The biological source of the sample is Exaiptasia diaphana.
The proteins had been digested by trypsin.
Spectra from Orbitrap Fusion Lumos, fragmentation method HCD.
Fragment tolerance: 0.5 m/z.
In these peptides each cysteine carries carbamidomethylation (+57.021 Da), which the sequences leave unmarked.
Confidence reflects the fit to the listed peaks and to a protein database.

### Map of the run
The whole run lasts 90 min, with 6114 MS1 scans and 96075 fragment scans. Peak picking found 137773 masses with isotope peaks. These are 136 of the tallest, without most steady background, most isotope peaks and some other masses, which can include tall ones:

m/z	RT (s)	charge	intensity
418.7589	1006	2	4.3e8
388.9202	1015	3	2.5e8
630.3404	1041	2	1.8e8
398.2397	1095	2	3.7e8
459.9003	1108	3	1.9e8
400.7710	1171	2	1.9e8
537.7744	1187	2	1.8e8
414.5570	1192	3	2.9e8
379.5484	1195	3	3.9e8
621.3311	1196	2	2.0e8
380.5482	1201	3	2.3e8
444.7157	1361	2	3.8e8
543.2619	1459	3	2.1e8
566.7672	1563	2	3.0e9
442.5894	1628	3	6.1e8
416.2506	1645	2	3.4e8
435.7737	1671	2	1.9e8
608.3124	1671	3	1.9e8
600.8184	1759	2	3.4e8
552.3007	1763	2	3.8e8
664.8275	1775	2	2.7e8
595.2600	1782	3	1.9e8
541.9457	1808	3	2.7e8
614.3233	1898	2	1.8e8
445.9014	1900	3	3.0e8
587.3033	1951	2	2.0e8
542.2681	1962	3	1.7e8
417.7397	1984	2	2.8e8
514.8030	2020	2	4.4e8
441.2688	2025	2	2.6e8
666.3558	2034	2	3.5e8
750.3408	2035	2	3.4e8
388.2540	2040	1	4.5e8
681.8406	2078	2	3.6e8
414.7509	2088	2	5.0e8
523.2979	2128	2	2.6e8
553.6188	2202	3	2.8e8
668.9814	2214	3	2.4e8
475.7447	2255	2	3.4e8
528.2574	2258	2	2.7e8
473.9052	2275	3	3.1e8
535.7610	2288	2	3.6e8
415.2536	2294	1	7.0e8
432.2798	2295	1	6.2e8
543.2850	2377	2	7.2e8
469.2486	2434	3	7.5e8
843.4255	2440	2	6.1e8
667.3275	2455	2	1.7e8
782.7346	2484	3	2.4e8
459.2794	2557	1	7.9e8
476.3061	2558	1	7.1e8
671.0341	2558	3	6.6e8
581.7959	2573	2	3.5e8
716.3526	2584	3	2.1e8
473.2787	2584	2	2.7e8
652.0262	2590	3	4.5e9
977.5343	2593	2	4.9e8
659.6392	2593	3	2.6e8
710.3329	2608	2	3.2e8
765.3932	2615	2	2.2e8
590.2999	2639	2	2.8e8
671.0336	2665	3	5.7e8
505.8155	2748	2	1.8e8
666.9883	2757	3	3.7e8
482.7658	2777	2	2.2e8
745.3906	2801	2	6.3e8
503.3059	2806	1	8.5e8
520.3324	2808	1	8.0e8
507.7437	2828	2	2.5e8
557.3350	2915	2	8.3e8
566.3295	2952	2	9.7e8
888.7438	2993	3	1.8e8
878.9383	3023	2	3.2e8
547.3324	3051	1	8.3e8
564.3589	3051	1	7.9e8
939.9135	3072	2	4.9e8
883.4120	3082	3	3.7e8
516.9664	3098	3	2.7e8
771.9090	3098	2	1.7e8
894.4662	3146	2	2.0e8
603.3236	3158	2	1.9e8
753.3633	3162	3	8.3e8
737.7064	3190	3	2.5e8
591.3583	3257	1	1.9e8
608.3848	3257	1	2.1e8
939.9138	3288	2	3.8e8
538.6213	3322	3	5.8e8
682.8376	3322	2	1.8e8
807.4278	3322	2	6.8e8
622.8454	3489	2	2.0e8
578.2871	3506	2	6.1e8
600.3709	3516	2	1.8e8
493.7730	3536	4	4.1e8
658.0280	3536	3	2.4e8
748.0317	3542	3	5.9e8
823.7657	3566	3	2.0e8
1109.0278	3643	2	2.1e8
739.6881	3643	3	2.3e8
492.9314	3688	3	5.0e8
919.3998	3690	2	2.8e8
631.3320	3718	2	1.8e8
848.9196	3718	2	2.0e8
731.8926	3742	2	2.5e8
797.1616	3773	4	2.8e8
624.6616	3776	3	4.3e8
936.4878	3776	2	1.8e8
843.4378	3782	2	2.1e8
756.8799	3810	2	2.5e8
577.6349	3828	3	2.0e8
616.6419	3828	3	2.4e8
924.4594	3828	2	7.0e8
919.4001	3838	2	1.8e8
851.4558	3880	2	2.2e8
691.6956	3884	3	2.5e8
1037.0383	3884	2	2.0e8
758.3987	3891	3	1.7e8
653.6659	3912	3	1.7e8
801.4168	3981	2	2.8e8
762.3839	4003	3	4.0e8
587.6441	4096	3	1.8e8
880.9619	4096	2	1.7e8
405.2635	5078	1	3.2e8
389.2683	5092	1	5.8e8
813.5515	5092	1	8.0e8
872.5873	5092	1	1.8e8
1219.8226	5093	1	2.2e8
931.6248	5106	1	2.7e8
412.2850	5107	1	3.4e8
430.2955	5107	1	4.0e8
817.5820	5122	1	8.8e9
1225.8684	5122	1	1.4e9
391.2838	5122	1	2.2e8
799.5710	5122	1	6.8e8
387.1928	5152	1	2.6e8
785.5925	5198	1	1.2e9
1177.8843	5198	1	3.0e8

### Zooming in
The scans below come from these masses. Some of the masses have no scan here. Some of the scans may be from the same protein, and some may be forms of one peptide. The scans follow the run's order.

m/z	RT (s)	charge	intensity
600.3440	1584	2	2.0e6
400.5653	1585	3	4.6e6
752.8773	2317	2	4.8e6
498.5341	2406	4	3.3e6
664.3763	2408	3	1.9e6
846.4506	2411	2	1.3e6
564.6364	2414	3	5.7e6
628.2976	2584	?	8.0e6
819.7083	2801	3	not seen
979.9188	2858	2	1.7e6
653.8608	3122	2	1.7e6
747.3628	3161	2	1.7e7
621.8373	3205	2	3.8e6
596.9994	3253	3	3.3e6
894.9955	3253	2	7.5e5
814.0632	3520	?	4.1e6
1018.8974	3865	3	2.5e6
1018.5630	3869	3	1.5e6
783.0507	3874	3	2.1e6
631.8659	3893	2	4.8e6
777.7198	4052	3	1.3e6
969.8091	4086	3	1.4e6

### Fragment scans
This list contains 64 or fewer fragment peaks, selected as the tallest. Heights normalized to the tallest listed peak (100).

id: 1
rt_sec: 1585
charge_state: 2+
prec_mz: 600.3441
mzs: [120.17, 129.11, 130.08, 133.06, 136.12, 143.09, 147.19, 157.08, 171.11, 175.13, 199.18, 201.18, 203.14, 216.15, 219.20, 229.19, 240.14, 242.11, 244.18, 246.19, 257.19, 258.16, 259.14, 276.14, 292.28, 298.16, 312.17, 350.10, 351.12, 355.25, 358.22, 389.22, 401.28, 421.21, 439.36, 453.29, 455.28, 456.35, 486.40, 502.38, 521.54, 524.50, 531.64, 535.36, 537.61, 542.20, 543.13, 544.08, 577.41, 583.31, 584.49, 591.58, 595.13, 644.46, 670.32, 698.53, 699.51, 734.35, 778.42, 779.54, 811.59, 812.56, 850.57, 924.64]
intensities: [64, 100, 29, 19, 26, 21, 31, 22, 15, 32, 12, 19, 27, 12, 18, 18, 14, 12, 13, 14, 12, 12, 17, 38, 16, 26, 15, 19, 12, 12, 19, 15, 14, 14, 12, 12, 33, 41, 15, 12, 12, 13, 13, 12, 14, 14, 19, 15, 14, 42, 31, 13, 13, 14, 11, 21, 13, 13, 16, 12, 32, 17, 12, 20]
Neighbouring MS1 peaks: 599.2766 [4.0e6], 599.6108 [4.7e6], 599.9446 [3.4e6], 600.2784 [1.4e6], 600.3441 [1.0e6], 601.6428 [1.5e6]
Peak identities:
129.11 y1-H2O
147.19 y1
229.19 y2-NH3
246.19 y2
276.14 b2
389.22 b3
439.36 y4-NH3
456.35 y4
502.38 b4
543.13 y9 2+
584.49 y5
591.58 precursor-H2O 2+
698.53 y6
811.59 y7
812.56 y7 M+1
924.64 y8
Candidates, best first: {"DCIINKPLVK": 0.99}
From: MACPF domain-containing protein (A0A913YFY8)

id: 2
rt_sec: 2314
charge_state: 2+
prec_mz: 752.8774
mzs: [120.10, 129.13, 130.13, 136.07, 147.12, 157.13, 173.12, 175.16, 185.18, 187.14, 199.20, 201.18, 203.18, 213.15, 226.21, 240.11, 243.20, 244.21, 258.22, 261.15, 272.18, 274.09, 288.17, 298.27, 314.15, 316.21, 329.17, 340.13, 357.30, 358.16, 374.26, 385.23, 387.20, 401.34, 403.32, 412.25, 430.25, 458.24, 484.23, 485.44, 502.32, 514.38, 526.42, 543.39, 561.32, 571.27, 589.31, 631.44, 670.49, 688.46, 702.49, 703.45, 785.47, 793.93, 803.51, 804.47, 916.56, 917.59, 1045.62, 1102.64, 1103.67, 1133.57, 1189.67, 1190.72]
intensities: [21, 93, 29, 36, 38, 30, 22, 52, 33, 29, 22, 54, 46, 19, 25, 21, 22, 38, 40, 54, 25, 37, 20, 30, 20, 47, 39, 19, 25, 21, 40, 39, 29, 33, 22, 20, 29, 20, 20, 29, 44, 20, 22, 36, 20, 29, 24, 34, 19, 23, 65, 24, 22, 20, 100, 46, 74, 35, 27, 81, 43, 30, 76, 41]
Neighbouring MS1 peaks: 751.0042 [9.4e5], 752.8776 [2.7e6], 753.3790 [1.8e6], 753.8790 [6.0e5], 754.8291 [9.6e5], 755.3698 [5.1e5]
Peak identities:
129.13 y1-H2O
147.12 y1
175.16 a2
185.18 b2-H2O
203.18 b2
243.20 y2-H2O
261.15 y2
288.17 a3
298.27 b3-H2O
316.21 b3
357.30 y3-NH3
374.26 y3
385.23 b4-H2O
403.32 b4
502.32 y4
514.38 y9-H2O 2+
561.32 a6
571.27 b6-H2O
589.31 b6
631.44 y5
702.49 y6
703.45 y6 M+1
785.47 b8-H2O or y7-H2O
803.51 y7
804.47 y7 M+1
916.56 y8
917.59 y8 M+1
1045.62 y9
1102.64 y10
1103.67 y10 M+1
1189.67 y11
1190.72 y11 M+1
Candidates, best first: {"SDLSGELTAEQINK": 0.99}
From: MACPF domain-containing protein (A0A913YFY8)

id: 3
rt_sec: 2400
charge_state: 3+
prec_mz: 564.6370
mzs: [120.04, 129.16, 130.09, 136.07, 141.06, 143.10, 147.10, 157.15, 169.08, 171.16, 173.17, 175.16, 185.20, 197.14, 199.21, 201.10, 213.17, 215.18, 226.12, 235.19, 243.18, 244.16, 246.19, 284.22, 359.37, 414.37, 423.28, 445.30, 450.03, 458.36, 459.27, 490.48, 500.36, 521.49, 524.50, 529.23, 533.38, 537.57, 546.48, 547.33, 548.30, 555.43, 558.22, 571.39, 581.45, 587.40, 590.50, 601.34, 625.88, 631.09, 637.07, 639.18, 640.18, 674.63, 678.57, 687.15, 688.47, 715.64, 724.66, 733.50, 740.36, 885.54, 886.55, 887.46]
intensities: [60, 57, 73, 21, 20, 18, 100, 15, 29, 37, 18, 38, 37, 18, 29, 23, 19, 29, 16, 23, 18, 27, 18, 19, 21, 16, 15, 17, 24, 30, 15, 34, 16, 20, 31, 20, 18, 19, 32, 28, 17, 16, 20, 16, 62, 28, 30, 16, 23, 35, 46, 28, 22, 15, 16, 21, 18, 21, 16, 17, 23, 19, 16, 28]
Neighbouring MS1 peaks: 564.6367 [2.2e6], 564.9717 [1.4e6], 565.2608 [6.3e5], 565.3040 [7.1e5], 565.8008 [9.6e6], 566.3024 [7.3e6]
Peak identities:
129.16 y1-H2O
147.10 y1
171.16 a2
199.21 b2
246.19 y2
414.37 y4
490.48 b9 2+
581.45 b11-H2O 2+
590.50 b11 2+
625.88 y12 2+
688.47 b13 2+
Candidates, best first: {"VVDKDGIHDISVPAVQ": 0.99}
From: Proteasome subunit beta (A0A913YV99)

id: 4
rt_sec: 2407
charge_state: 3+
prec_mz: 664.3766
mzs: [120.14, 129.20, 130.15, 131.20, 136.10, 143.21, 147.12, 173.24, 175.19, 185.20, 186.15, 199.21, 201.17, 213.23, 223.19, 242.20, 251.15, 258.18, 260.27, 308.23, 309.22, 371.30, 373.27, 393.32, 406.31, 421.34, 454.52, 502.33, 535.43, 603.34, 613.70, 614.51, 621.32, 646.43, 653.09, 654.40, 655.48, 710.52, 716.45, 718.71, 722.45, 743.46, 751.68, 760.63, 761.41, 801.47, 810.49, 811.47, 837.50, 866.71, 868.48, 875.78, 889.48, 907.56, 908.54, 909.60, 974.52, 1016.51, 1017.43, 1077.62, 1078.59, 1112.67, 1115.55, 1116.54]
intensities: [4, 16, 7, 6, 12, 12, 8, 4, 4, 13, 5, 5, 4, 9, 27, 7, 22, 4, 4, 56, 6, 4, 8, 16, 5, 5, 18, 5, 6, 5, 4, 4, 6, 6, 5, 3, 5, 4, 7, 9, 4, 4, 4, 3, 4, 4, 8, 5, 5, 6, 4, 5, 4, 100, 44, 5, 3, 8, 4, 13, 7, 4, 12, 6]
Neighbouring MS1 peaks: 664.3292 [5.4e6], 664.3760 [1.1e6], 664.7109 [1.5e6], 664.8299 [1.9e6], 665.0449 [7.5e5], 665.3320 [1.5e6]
Peak identities:
129.20 y1-H2O
147.12 y1
260.27 y2
371.30 b3
373.27 y3
710.52 y6
718.71 y13 2+
760.63 b14 2+
875.78 y16 2+
1112.67 y10
Candidates, best first: {"LQEGKPLLDASEHTVLIK": 0.99}
From: P2X purinoceptor 7 (A0A913X9N4)

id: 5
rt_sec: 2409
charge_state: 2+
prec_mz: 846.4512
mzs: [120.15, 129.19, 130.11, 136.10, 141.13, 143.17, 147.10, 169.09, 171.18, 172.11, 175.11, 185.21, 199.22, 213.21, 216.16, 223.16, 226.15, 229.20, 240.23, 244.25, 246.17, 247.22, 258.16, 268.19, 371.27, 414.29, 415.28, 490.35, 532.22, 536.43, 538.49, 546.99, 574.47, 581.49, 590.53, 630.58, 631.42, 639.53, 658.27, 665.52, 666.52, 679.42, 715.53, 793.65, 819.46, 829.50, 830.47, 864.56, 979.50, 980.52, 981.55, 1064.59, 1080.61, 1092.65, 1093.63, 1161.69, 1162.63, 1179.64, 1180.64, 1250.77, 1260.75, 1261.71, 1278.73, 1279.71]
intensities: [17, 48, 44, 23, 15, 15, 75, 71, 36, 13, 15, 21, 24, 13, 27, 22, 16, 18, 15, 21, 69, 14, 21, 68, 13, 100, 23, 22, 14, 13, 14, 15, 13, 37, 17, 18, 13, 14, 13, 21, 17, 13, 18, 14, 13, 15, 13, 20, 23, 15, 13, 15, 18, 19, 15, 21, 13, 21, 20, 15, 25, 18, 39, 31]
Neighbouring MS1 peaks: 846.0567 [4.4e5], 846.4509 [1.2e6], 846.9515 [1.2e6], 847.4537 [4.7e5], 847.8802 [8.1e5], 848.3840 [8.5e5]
Same neutral mass as scan 3, in a different charge state and at about the same time. Recurring here: that scan's b2, b11 2+, y1, y2 and y4.
Peak identities:
129.19 y1-H2O
147.10 y1
171.18 a2
199.22 b2
229.20 y2-NH3
246.17 y2
414.29 y4
415.28 y4 M+1
546.99 b10 2+
590.53 b11 2+
864.56 b8
979.50 b9
980.52 b9 M+1
1064.59 a10
1092.65 b10
1093.63 b10 M+1
1161.69 b11-H2O
1179.64 b11
1250.77 y12
1260.75 b12-H2O
1278.73 b12
1279.71 b12 M+1
Candidates, best first: {"VVDKDGIHDISVPAVQ": 0.99}
From: Proteasome subunit beta (A0A913YV99)

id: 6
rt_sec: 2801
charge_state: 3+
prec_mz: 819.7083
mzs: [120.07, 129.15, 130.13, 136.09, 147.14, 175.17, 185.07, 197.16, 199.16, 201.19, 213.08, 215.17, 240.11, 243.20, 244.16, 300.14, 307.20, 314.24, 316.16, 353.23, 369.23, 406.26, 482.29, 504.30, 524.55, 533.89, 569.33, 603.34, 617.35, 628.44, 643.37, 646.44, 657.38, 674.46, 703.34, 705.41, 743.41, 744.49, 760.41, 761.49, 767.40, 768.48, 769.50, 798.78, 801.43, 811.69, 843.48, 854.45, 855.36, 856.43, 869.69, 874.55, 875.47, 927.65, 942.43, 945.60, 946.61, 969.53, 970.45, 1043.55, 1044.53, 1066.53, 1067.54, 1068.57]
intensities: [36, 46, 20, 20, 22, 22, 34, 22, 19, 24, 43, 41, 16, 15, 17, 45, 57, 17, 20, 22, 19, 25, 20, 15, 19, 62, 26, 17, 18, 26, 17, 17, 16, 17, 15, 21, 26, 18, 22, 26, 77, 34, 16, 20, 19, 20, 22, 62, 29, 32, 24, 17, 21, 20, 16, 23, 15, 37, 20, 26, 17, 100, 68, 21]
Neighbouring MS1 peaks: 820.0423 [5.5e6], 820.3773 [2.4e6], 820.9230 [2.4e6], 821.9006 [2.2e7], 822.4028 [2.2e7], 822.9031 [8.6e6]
Peak identities:
120.07 imm F
129.15 y1-H2O
136.09 imm Y
147.14 y1
215.17 a2
243.20 b2
307.20 y2
353.23 b3-H2O
406.26 y3
482.29 b4-NH3
533.89 y9 2+
569.33 y4
628.44 b5-H2O
646.44 b5
743.41 b6-H2O
761.49 b6
767.40 y6
768.48 y6 M+1
854.45 y7
855.36 y7 M+1
874.55 b7
945.60 b8
946.61 b8 M+1
969.53 y8
970.45 y8 M+1
1066.53 y9
1067.54 y9 M+1
Candidates, best first: {"ELQKFDLAEDSDPDSPTYVCK": 0.99}
From: MACPF domain-containing protein (A0A913YFY8)

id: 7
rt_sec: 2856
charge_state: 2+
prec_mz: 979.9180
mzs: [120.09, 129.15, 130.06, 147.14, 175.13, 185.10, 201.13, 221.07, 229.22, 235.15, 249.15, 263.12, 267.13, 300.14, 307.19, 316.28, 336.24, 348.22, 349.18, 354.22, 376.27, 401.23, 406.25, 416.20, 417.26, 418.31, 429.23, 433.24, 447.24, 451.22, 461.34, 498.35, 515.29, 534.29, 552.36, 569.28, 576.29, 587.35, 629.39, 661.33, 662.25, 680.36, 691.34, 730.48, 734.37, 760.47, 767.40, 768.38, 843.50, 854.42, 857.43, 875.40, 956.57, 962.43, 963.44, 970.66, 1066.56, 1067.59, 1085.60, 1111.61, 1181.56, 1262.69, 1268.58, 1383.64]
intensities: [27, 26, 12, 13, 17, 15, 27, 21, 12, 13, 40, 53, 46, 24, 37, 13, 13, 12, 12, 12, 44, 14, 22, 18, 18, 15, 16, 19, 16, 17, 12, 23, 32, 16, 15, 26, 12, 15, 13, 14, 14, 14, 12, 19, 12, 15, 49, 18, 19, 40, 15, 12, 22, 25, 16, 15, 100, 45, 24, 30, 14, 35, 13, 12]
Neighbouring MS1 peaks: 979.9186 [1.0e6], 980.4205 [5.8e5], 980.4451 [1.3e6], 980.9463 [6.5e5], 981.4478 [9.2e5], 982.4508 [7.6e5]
Relative to scan 6, this peptide measures about 498.28 Da lighter. Shared peaks include that scan's y1, y2, y3, y4, y6, y7 and y9. Shifted by that mass: scan 6's b6 to 263.12 (b2 here), b7 to 376.27 (b3 here), b8 to 447.24 (b4 here).
Peak identities:
129.15 y1-H2O
147.14 y1
235.15 a2
263.12 b2
307.19 y2
348.22 a3
376.27 b3
406.25 y3
429.23 b4-H2O
447.24 b4
552.36 y4-NH3
569.28 y4
576.29 b5
691.34 b6
767.40 y6
768.38 y6 M+1
854.42 y7
875.40 b8-H2O
962.43 a9
1066.56 y9
1067.59 y9 M+1
1181.56 y10
1268.58 y11
1383.64 y12
Candidates, best first: {"FDLAEDSDPDSPTYVCK": 0.99}
From: MACPF domain-containing protein (A0A913YFY8)

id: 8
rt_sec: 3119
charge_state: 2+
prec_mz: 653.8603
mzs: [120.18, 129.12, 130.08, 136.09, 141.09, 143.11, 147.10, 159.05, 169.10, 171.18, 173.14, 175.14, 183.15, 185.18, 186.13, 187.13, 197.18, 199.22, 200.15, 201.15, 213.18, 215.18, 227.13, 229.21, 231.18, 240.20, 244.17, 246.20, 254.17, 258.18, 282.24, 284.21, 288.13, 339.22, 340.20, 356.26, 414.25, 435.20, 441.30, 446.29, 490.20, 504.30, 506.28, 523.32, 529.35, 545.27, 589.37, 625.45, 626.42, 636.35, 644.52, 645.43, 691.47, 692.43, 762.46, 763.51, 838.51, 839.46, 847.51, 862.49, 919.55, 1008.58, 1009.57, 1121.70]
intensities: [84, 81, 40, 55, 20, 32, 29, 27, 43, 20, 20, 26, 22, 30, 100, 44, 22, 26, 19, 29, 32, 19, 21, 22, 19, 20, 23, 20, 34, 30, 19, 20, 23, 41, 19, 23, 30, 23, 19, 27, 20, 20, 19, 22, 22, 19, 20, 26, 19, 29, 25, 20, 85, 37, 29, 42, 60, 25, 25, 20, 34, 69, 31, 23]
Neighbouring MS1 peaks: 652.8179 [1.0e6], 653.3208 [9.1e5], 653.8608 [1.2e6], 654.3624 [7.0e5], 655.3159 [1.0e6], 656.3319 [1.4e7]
Peak identities:
120.18 imm F
129.12 y1-H2O
136.09 imm Y
147.10 y1
169.10 b2-NH3
186.13 b2
229.21 y2-NH3
246.20 y2
282.24 b3-NH3
339.22 b4-NH3
356.26 b4
441.30 a5
506.28 y4-NH3
523.32 y4
625.45 y11 2+
691.47 y6
692.43 y6 M+1
838.51 y7
839.46 y7 M+1
1008.58 y9
1009.57 y9 M+1
1121.70 y10
Candidates, best first: {"GQIGLFPANYVK": 0.99}
From: Intersectin-1-like (A0A913YJZ4)

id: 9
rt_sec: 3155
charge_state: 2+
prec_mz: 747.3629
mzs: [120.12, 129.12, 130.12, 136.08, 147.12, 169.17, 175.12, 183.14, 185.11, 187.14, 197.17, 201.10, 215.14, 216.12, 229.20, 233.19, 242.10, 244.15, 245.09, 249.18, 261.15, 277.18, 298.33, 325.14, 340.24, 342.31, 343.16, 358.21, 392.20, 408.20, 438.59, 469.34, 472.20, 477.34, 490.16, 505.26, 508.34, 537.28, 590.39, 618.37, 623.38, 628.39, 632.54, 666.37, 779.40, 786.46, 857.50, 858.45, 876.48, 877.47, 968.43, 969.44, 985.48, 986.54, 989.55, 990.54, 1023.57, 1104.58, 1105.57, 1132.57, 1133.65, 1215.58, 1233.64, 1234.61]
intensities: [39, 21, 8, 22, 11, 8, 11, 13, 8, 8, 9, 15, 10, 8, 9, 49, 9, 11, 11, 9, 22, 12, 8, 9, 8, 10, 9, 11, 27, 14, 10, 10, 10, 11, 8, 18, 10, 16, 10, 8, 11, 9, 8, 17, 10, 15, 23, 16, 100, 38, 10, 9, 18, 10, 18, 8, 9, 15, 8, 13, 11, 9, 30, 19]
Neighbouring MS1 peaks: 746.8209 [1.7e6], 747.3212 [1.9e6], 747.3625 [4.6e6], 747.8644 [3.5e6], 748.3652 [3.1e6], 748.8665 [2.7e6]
Peak identities:
120.12 imm F
129.12 y1-H2O
147.12 y1
233.19 a2
261.15 b2
408.20 y3
477.34 a4
505.26 b4
537.28 y4
590.39 a5
618.37 b5
666.37 y5
779.40 y6
876.48 y7
877.47 y7 M+1
989.55 y8
990.54 y8 M+1
1104.58 y9
1105.57 y9 M+1
1215.58 y10-H2O
1233.64 y10
1234.61 y10 M+1
Candidates, best first: {"IFEDLPIEECTK": 0.99}
From: MACPF domain-containing protein (A0A913YFY8)

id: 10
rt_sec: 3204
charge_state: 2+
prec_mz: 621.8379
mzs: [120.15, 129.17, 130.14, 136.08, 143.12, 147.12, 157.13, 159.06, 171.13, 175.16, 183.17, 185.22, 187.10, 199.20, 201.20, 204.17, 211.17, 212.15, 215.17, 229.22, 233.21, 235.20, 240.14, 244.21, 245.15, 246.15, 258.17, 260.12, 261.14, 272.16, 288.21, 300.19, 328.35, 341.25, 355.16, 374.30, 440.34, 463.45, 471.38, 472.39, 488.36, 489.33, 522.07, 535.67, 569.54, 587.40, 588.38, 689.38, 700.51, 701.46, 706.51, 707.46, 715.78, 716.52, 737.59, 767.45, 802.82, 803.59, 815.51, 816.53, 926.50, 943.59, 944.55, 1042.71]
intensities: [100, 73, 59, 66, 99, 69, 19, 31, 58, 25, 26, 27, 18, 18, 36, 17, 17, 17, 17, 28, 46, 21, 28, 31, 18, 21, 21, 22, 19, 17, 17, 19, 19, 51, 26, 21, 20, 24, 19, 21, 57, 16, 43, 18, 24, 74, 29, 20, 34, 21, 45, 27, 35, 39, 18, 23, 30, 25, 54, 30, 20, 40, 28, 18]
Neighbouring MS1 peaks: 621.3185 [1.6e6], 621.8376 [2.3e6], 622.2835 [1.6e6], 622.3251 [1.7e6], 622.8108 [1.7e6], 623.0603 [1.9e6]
Peak identities:
129.17 y1-H2O
143.12 a2
147.12 y1
171.13 b2
260.12 y2
272.16 a3
300.19 b3
374.30 y3
472.39 y8 2+
488.36 y4
489.33 y4 M+1
587.40 y5
588.38 y5 M+1
700.51 y6
815.51 y7
816.53 y7 M+1
926.50 y8-NH3
943.59 y8
944.55 y8 M+1
Candidates, best first: {"GLEQDIVNNLK": 0.99}
From: Intersectin-1-like (A0A913YJZ4)

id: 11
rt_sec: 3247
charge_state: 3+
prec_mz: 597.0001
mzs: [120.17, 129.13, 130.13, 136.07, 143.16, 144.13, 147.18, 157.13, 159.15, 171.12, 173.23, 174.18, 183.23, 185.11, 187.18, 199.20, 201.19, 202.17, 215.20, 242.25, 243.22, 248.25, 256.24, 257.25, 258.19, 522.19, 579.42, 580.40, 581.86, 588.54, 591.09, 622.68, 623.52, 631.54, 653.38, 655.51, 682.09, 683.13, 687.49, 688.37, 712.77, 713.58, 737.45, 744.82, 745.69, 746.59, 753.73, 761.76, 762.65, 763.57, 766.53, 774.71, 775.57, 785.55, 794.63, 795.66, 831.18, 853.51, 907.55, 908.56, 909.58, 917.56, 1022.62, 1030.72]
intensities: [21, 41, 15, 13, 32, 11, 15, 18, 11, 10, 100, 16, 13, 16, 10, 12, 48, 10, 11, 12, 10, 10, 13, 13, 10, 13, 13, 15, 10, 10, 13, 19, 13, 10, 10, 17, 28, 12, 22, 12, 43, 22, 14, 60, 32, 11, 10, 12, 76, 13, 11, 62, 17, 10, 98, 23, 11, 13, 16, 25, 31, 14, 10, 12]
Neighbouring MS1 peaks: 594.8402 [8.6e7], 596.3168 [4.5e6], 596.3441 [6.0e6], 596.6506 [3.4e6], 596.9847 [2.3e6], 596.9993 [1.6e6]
Peak identities:
120.17 imm F
129.13 b2 or y1-H2O
147.18 y1
242.25 b3
248.25 y2
591.09 precursor-H2O 3+
653.38 y11 2+
682.09 y12 2+
762.65 b15-H2O 2+
774.71 y14 2+
831.18 y15 2+
917.56 y8
1030.72 y9
Candidates, best first: {"GALGQGFQIAKEDLLTK": 0.99}
From: MACPF domain-containing protein (A0A913YFY8)

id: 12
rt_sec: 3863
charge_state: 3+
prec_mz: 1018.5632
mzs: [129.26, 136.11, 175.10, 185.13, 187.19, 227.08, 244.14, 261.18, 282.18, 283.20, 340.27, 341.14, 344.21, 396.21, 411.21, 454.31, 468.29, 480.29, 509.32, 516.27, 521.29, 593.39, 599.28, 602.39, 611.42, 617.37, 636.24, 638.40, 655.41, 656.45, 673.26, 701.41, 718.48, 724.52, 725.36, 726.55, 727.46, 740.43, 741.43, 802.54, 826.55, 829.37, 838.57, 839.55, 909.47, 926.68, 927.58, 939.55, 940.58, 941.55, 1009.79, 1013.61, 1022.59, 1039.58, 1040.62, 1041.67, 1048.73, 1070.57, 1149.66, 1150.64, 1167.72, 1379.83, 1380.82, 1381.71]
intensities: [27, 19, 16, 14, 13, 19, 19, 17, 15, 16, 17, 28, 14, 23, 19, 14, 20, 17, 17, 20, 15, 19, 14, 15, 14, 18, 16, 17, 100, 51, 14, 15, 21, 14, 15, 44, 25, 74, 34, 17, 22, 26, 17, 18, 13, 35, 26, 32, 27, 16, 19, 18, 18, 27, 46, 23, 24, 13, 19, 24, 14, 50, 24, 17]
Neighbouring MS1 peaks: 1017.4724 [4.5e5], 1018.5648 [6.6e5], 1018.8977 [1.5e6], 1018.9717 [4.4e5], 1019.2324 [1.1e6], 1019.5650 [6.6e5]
Peak identities:
136.11 imm Y
187.19 y3 2+
521.29 b10 2+
638.40 y6-NH3
655.41 y6
656.45 y6 M+1
701.41 b13 2+
726.55 y7
740.43 y14 2+
826.55 b8
839.55 y8
926.68 y9
927.58 y9 M+1
939.55 b9
1022.59 b10-H2O or y10-NH3
1039.58 y10
1040.62 b10
1041.67 b10 M+1
1167.72 y11
1379.83 y13
1380.82 y13 M+1
Candidates, best first: {"SKPEIATVITPYTATTPDQLSLAPGQLIK": 0.99}
From: Intersectin-1-like (A0A913YJZ4)

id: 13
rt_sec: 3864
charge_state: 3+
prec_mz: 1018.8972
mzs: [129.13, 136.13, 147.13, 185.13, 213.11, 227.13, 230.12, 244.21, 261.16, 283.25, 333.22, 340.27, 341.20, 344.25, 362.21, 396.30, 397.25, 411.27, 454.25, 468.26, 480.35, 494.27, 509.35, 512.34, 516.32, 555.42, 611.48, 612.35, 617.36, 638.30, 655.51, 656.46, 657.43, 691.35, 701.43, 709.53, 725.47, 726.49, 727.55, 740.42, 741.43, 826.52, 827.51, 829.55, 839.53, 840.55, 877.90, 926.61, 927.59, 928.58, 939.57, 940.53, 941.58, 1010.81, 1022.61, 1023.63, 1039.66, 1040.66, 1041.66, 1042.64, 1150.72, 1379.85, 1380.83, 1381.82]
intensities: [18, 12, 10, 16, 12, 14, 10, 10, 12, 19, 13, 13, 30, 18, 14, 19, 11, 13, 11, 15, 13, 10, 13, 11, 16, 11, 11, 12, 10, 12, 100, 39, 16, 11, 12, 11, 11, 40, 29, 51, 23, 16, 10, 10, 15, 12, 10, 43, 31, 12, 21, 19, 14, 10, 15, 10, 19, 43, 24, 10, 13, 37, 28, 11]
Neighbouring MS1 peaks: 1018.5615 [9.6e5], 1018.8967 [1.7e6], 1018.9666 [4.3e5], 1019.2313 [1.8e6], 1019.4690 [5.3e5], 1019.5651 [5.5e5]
Peak identities:
129.13 y1-H2O
136.13 imm Y
147.13 y1
555.42 b5
655.51 y6
656.46 y6 M+1
701.43 b13 2+
709.53 b7-H2O or y7-NH3
726.49 y7
740.42 y14 2+
826.52 b8
827.51 b8 M+1
839.53 y8
926.61 y9
927.59 y9 M+1
939.57 b9
1022.61 b10-H2O or y10-NH3
1039.66 y10
1040.66 b10
1041.66 b10 M+1
1150.72 y11-NH3
1379.85 y13
1380.83 y13 M+1
Candidates, best first: {"SKPEIATVITPYTATTPDQLSLAPGQLIK selected as M+1": 0.98}
From: Intersectin-1-like (A0A913YJZ4)

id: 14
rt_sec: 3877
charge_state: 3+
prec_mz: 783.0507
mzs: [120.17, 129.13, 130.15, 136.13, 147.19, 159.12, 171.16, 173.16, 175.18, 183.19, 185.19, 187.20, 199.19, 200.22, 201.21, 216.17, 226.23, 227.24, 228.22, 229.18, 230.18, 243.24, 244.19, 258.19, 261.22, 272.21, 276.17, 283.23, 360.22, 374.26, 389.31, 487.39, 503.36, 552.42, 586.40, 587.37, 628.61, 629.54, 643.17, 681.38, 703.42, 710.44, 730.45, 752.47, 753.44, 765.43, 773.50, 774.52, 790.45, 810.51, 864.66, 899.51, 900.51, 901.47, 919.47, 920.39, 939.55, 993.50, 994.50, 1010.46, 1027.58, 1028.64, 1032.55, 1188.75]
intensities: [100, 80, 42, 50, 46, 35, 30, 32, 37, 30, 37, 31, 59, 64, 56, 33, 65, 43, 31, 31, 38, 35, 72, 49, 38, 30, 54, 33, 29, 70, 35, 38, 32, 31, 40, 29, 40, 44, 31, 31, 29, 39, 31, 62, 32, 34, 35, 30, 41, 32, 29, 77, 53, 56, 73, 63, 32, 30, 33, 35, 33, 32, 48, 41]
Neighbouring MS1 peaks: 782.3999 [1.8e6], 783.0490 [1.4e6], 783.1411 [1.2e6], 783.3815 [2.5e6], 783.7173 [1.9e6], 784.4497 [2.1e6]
Peak identities:
120.17 imm F
129.13 y1-H2O
136.13 imm Y
147.19 y1
199.19 a2
276.17 y2
374.26 b3
389.31 y3
487.39 b4
552.42 y4
586.40 b5
681.38 y5
730.45 b7
752.47 y6
753.44 y6 M+1
899.51 y7
900.51 y7 M+1
1027.58 y8
Candidates, best first: {"LLM[+15.9949]LVSGESGDTTQFAEYIEK": 0.99}
From: Proteasome subunit beta (A0A913YV99)

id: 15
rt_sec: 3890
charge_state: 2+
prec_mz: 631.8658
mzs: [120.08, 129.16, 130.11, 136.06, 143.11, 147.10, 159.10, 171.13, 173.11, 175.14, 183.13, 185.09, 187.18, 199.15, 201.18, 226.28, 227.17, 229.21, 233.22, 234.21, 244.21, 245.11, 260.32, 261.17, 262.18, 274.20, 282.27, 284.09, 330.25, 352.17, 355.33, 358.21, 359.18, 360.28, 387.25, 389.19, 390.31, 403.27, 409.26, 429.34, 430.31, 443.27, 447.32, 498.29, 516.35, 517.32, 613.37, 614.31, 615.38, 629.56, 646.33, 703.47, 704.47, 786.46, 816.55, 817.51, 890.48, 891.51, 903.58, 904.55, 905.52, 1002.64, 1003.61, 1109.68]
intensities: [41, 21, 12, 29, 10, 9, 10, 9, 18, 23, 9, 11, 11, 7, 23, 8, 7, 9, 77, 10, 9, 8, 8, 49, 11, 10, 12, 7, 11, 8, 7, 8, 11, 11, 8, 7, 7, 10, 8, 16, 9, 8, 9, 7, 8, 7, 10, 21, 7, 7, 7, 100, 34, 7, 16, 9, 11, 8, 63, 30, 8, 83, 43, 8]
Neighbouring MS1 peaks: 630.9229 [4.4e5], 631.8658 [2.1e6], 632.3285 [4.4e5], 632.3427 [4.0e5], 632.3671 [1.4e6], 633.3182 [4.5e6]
Peak identities:
175.14 y1
233.22 a2
244.21 b2-NH3
261.17 b2
274.20 y2
352.17 y6 2+
360.28 b3
429.34 b4-H2O
447.32 b4
703.47 y6
704.47 y6 M+1
816.55 y7
817.51 y7 M+1
903.58 y8
904.55 y8 M+1
1002.64 y9
1003.61 y9 M+1
Candidates, best first: {"FIVSLPNFAVR": 0.99}
From: Proteasome subunit beta (A0A913YV99)

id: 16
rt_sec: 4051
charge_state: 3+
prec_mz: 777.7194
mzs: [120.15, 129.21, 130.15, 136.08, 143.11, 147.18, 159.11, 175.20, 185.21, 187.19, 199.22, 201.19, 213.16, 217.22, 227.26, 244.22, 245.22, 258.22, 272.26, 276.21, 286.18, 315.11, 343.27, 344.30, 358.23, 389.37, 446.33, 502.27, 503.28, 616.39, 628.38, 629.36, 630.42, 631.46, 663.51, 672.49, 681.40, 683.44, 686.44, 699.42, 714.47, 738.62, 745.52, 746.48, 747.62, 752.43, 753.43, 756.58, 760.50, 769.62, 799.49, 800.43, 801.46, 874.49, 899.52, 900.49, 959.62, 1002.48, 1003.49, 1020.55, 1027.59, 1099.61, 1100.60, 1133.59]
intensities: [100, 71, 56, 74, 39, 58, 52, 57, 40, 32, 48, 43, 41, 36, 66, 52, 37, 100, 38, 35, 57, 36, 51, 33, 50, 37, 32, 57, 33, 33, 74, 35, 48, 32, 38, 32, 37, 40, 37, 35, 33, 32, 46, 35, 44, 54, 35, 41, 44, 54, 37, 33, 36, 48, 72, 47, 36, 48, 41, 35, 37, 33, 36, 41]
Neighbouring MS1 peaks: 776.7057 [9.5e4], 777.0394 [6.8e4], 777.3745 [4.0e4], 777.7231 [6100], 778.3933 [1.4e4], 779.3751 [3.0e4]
Relative to scan 14, this peptide measures about 15.99 Da lighter. Shared peaks include scan 14's y1, y2, y3, y5, y6, y7 and y8. Shifted by that mass: that scan's b3 to 358.23, b7 to 714.47.
Peak identities:
120.15 imm F
136.08 imm Y
147.18 y1
199.22 a2
227.26 b2
276.21 y2
358.23 b3
389.37 y3
681.40 y5
714.47 b7
752.43 y6
899.52 y7
900.49 y7 M+1
1027.59 y8
Candidates, best first: {"LLMLVSGESGDTTQFAEYIEK": 0.99}
From: Proteasome subunit beta (A0A913YV99)

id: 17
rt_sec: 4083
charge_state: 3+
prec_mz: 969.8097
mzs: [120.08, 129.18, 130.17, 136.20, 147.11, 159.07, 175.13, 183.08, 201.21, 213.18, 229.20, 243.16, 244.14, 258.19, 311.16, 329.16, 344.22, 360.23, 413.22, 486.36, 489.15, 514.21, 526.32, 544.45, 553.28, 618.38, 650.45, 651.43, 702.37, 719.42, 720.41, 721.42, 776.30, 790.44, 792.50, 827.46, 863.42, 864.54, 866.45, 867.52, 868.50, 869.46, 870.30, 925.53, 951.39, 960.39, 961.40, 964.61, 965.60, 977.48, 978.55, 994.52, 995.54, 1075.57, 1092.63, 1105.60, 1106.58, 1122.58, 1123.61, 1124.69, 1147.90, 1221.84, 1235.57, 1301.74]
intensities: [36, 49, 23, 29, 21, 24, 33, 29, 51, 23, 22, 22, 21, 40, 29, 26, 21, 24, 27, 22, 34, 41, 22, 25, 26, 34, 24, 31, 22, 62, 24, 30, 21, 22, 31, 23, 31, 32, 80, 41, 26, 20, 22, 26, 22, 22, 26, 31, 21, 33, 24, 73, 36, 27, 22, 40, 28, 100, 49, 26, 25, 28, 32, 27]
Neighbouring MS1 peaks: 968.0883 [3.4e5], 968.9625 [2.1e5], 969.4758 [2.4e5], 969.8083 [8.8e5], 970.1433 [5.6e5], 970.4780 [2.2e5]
Peak identities:
120.08 imm F
175.13 y1
201.21 a2
229.20 b2
344.22 b3
360.23 y3
413.22 b4-H2O
489.15 y4
526.32 b5-H2O
544.45 b5
618.38 y5
702.37 y6-NH3
719.42 y6
720.41 y6 M+1
827.46 b15-H2O 2+
866.45 y7
867.52 y7 M+1
977.48 y8-NH3
978.55 y8-NH3 M+1
994.52 y8
995.54 y8 M+1
1122.58 y9
1123.61 y9 M+1
1235.57 y10
Candidates, best first: {"EVDSLNTQLKDVQNSIQQFTEENAR selected as M+1": 0.99}
From: Intersectin-1-like (A0A913YJZ4)

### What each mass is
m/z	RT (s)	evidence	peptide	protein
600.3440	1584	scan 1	DCIINKPLVK	MACPF domain-containing protein (A0A913YFY8)
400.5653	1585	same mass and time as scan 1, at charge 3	DCIINKPLVK	MACPF domain-containing protein (A0A913YFY8)
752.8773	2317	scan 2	SDLSGELTAEQINK	MACPF domain-containing protein (A0A913YFY8)
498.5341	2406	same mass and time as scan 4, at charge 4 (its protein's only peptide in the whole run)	LQEGKPLLDASEHTVLIK	P2X purinoceptor 7 (A0A913X9N4) (rests on one peptide)
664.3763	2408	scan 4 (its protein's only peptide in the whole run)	LQEGKPLLDASEHTVLIK	P2X purinoceptor 7 (A0A913X9N4) (rests on one peptide)
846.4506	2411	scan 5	VVDKDGIHDISVPAVQ	Proteasome subunit beta (A0A913YV99)
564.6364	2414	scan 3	VVDKDGIHDISVPAVQ	Proteasome subunit beta (A0A913YV99)
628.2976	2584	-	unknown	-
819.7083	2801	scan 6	ELQKFDLAEDSDPDSPTYVCK	MACPF domain-containing protein (A0A913YFY8)
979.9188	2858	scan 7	FDLAEDSDPDSPTYVCK	MACPF domain-containing protein (A0A913YFY8)
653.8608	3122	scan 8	GQIGLFPANYVK	Intersectin-1-like (A0A913YJZ4)
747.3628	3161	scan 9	IFEDLPIEECTK	MACPF domain-containing protein (A0A913YFY8)
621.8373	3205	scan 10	GLEQDIVNNLK	Intersectin-1-like (A0A913YJZ4)
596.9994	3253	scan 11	GALGQGFQIAKEDLLTK	MACPF domain-containing protein (A0A913YFY8)
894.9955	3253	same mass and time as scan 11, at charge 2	GALGQGFQIAKEDLLTK	MACPF domain-containing protein (A0A913YFY8)
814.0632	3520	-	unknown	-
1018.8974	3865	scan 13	SKPEIATVITPYTATTPDQLSLAPGQLIK selected as M+1	Intersectin-1-like (A0A913YJZ4)
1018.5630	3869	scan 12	SKPEIATVITPYTATTPDQLSLAPGQLIK	Intersectin-1-like (A0A913YJZ4)
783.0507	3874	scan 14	LLM[+15.9949]LVSGESGDTTQFAEYIEK	Proteasome subunit beta (A0A913YV99)
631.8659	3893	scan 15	FIVSLPNFAVR	Proteasome subunit beta (A0A913YV99)
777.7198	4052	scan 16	LLMLVSGESGDTTQFAEYIEK	Proteasome subunit beta (A0A913YV99)
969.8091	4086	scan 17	EVDSLNTQLKDVQNSIQQFTEENAR selected as M+1	Intersectin-1-like (A0A913YJZ4)

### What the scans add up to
- Scans 1, 2, 6, 7, 9 and 11: 6 peptides of MACPF domain-containing protein (A0A913YFY8). These scans cover residues 56-72, 81-92, 169-178, 294-307 and 369-389 of its 686 residues.
- Scans 3, 5, 14, 15 and 16: 3 peptides of Proteasome subunit beta (A0A913YV99). These scans cover residues 42-62 and 170-196 of its 196 residues.
- Scans 8, 10, 12, 13 and 17: 4 peptides of Intersectin-1-like (A0A913YJZ4). These scans cover residues 468-478, 604-628, 1065-1076 and 1088-1116 of its 1751 residues.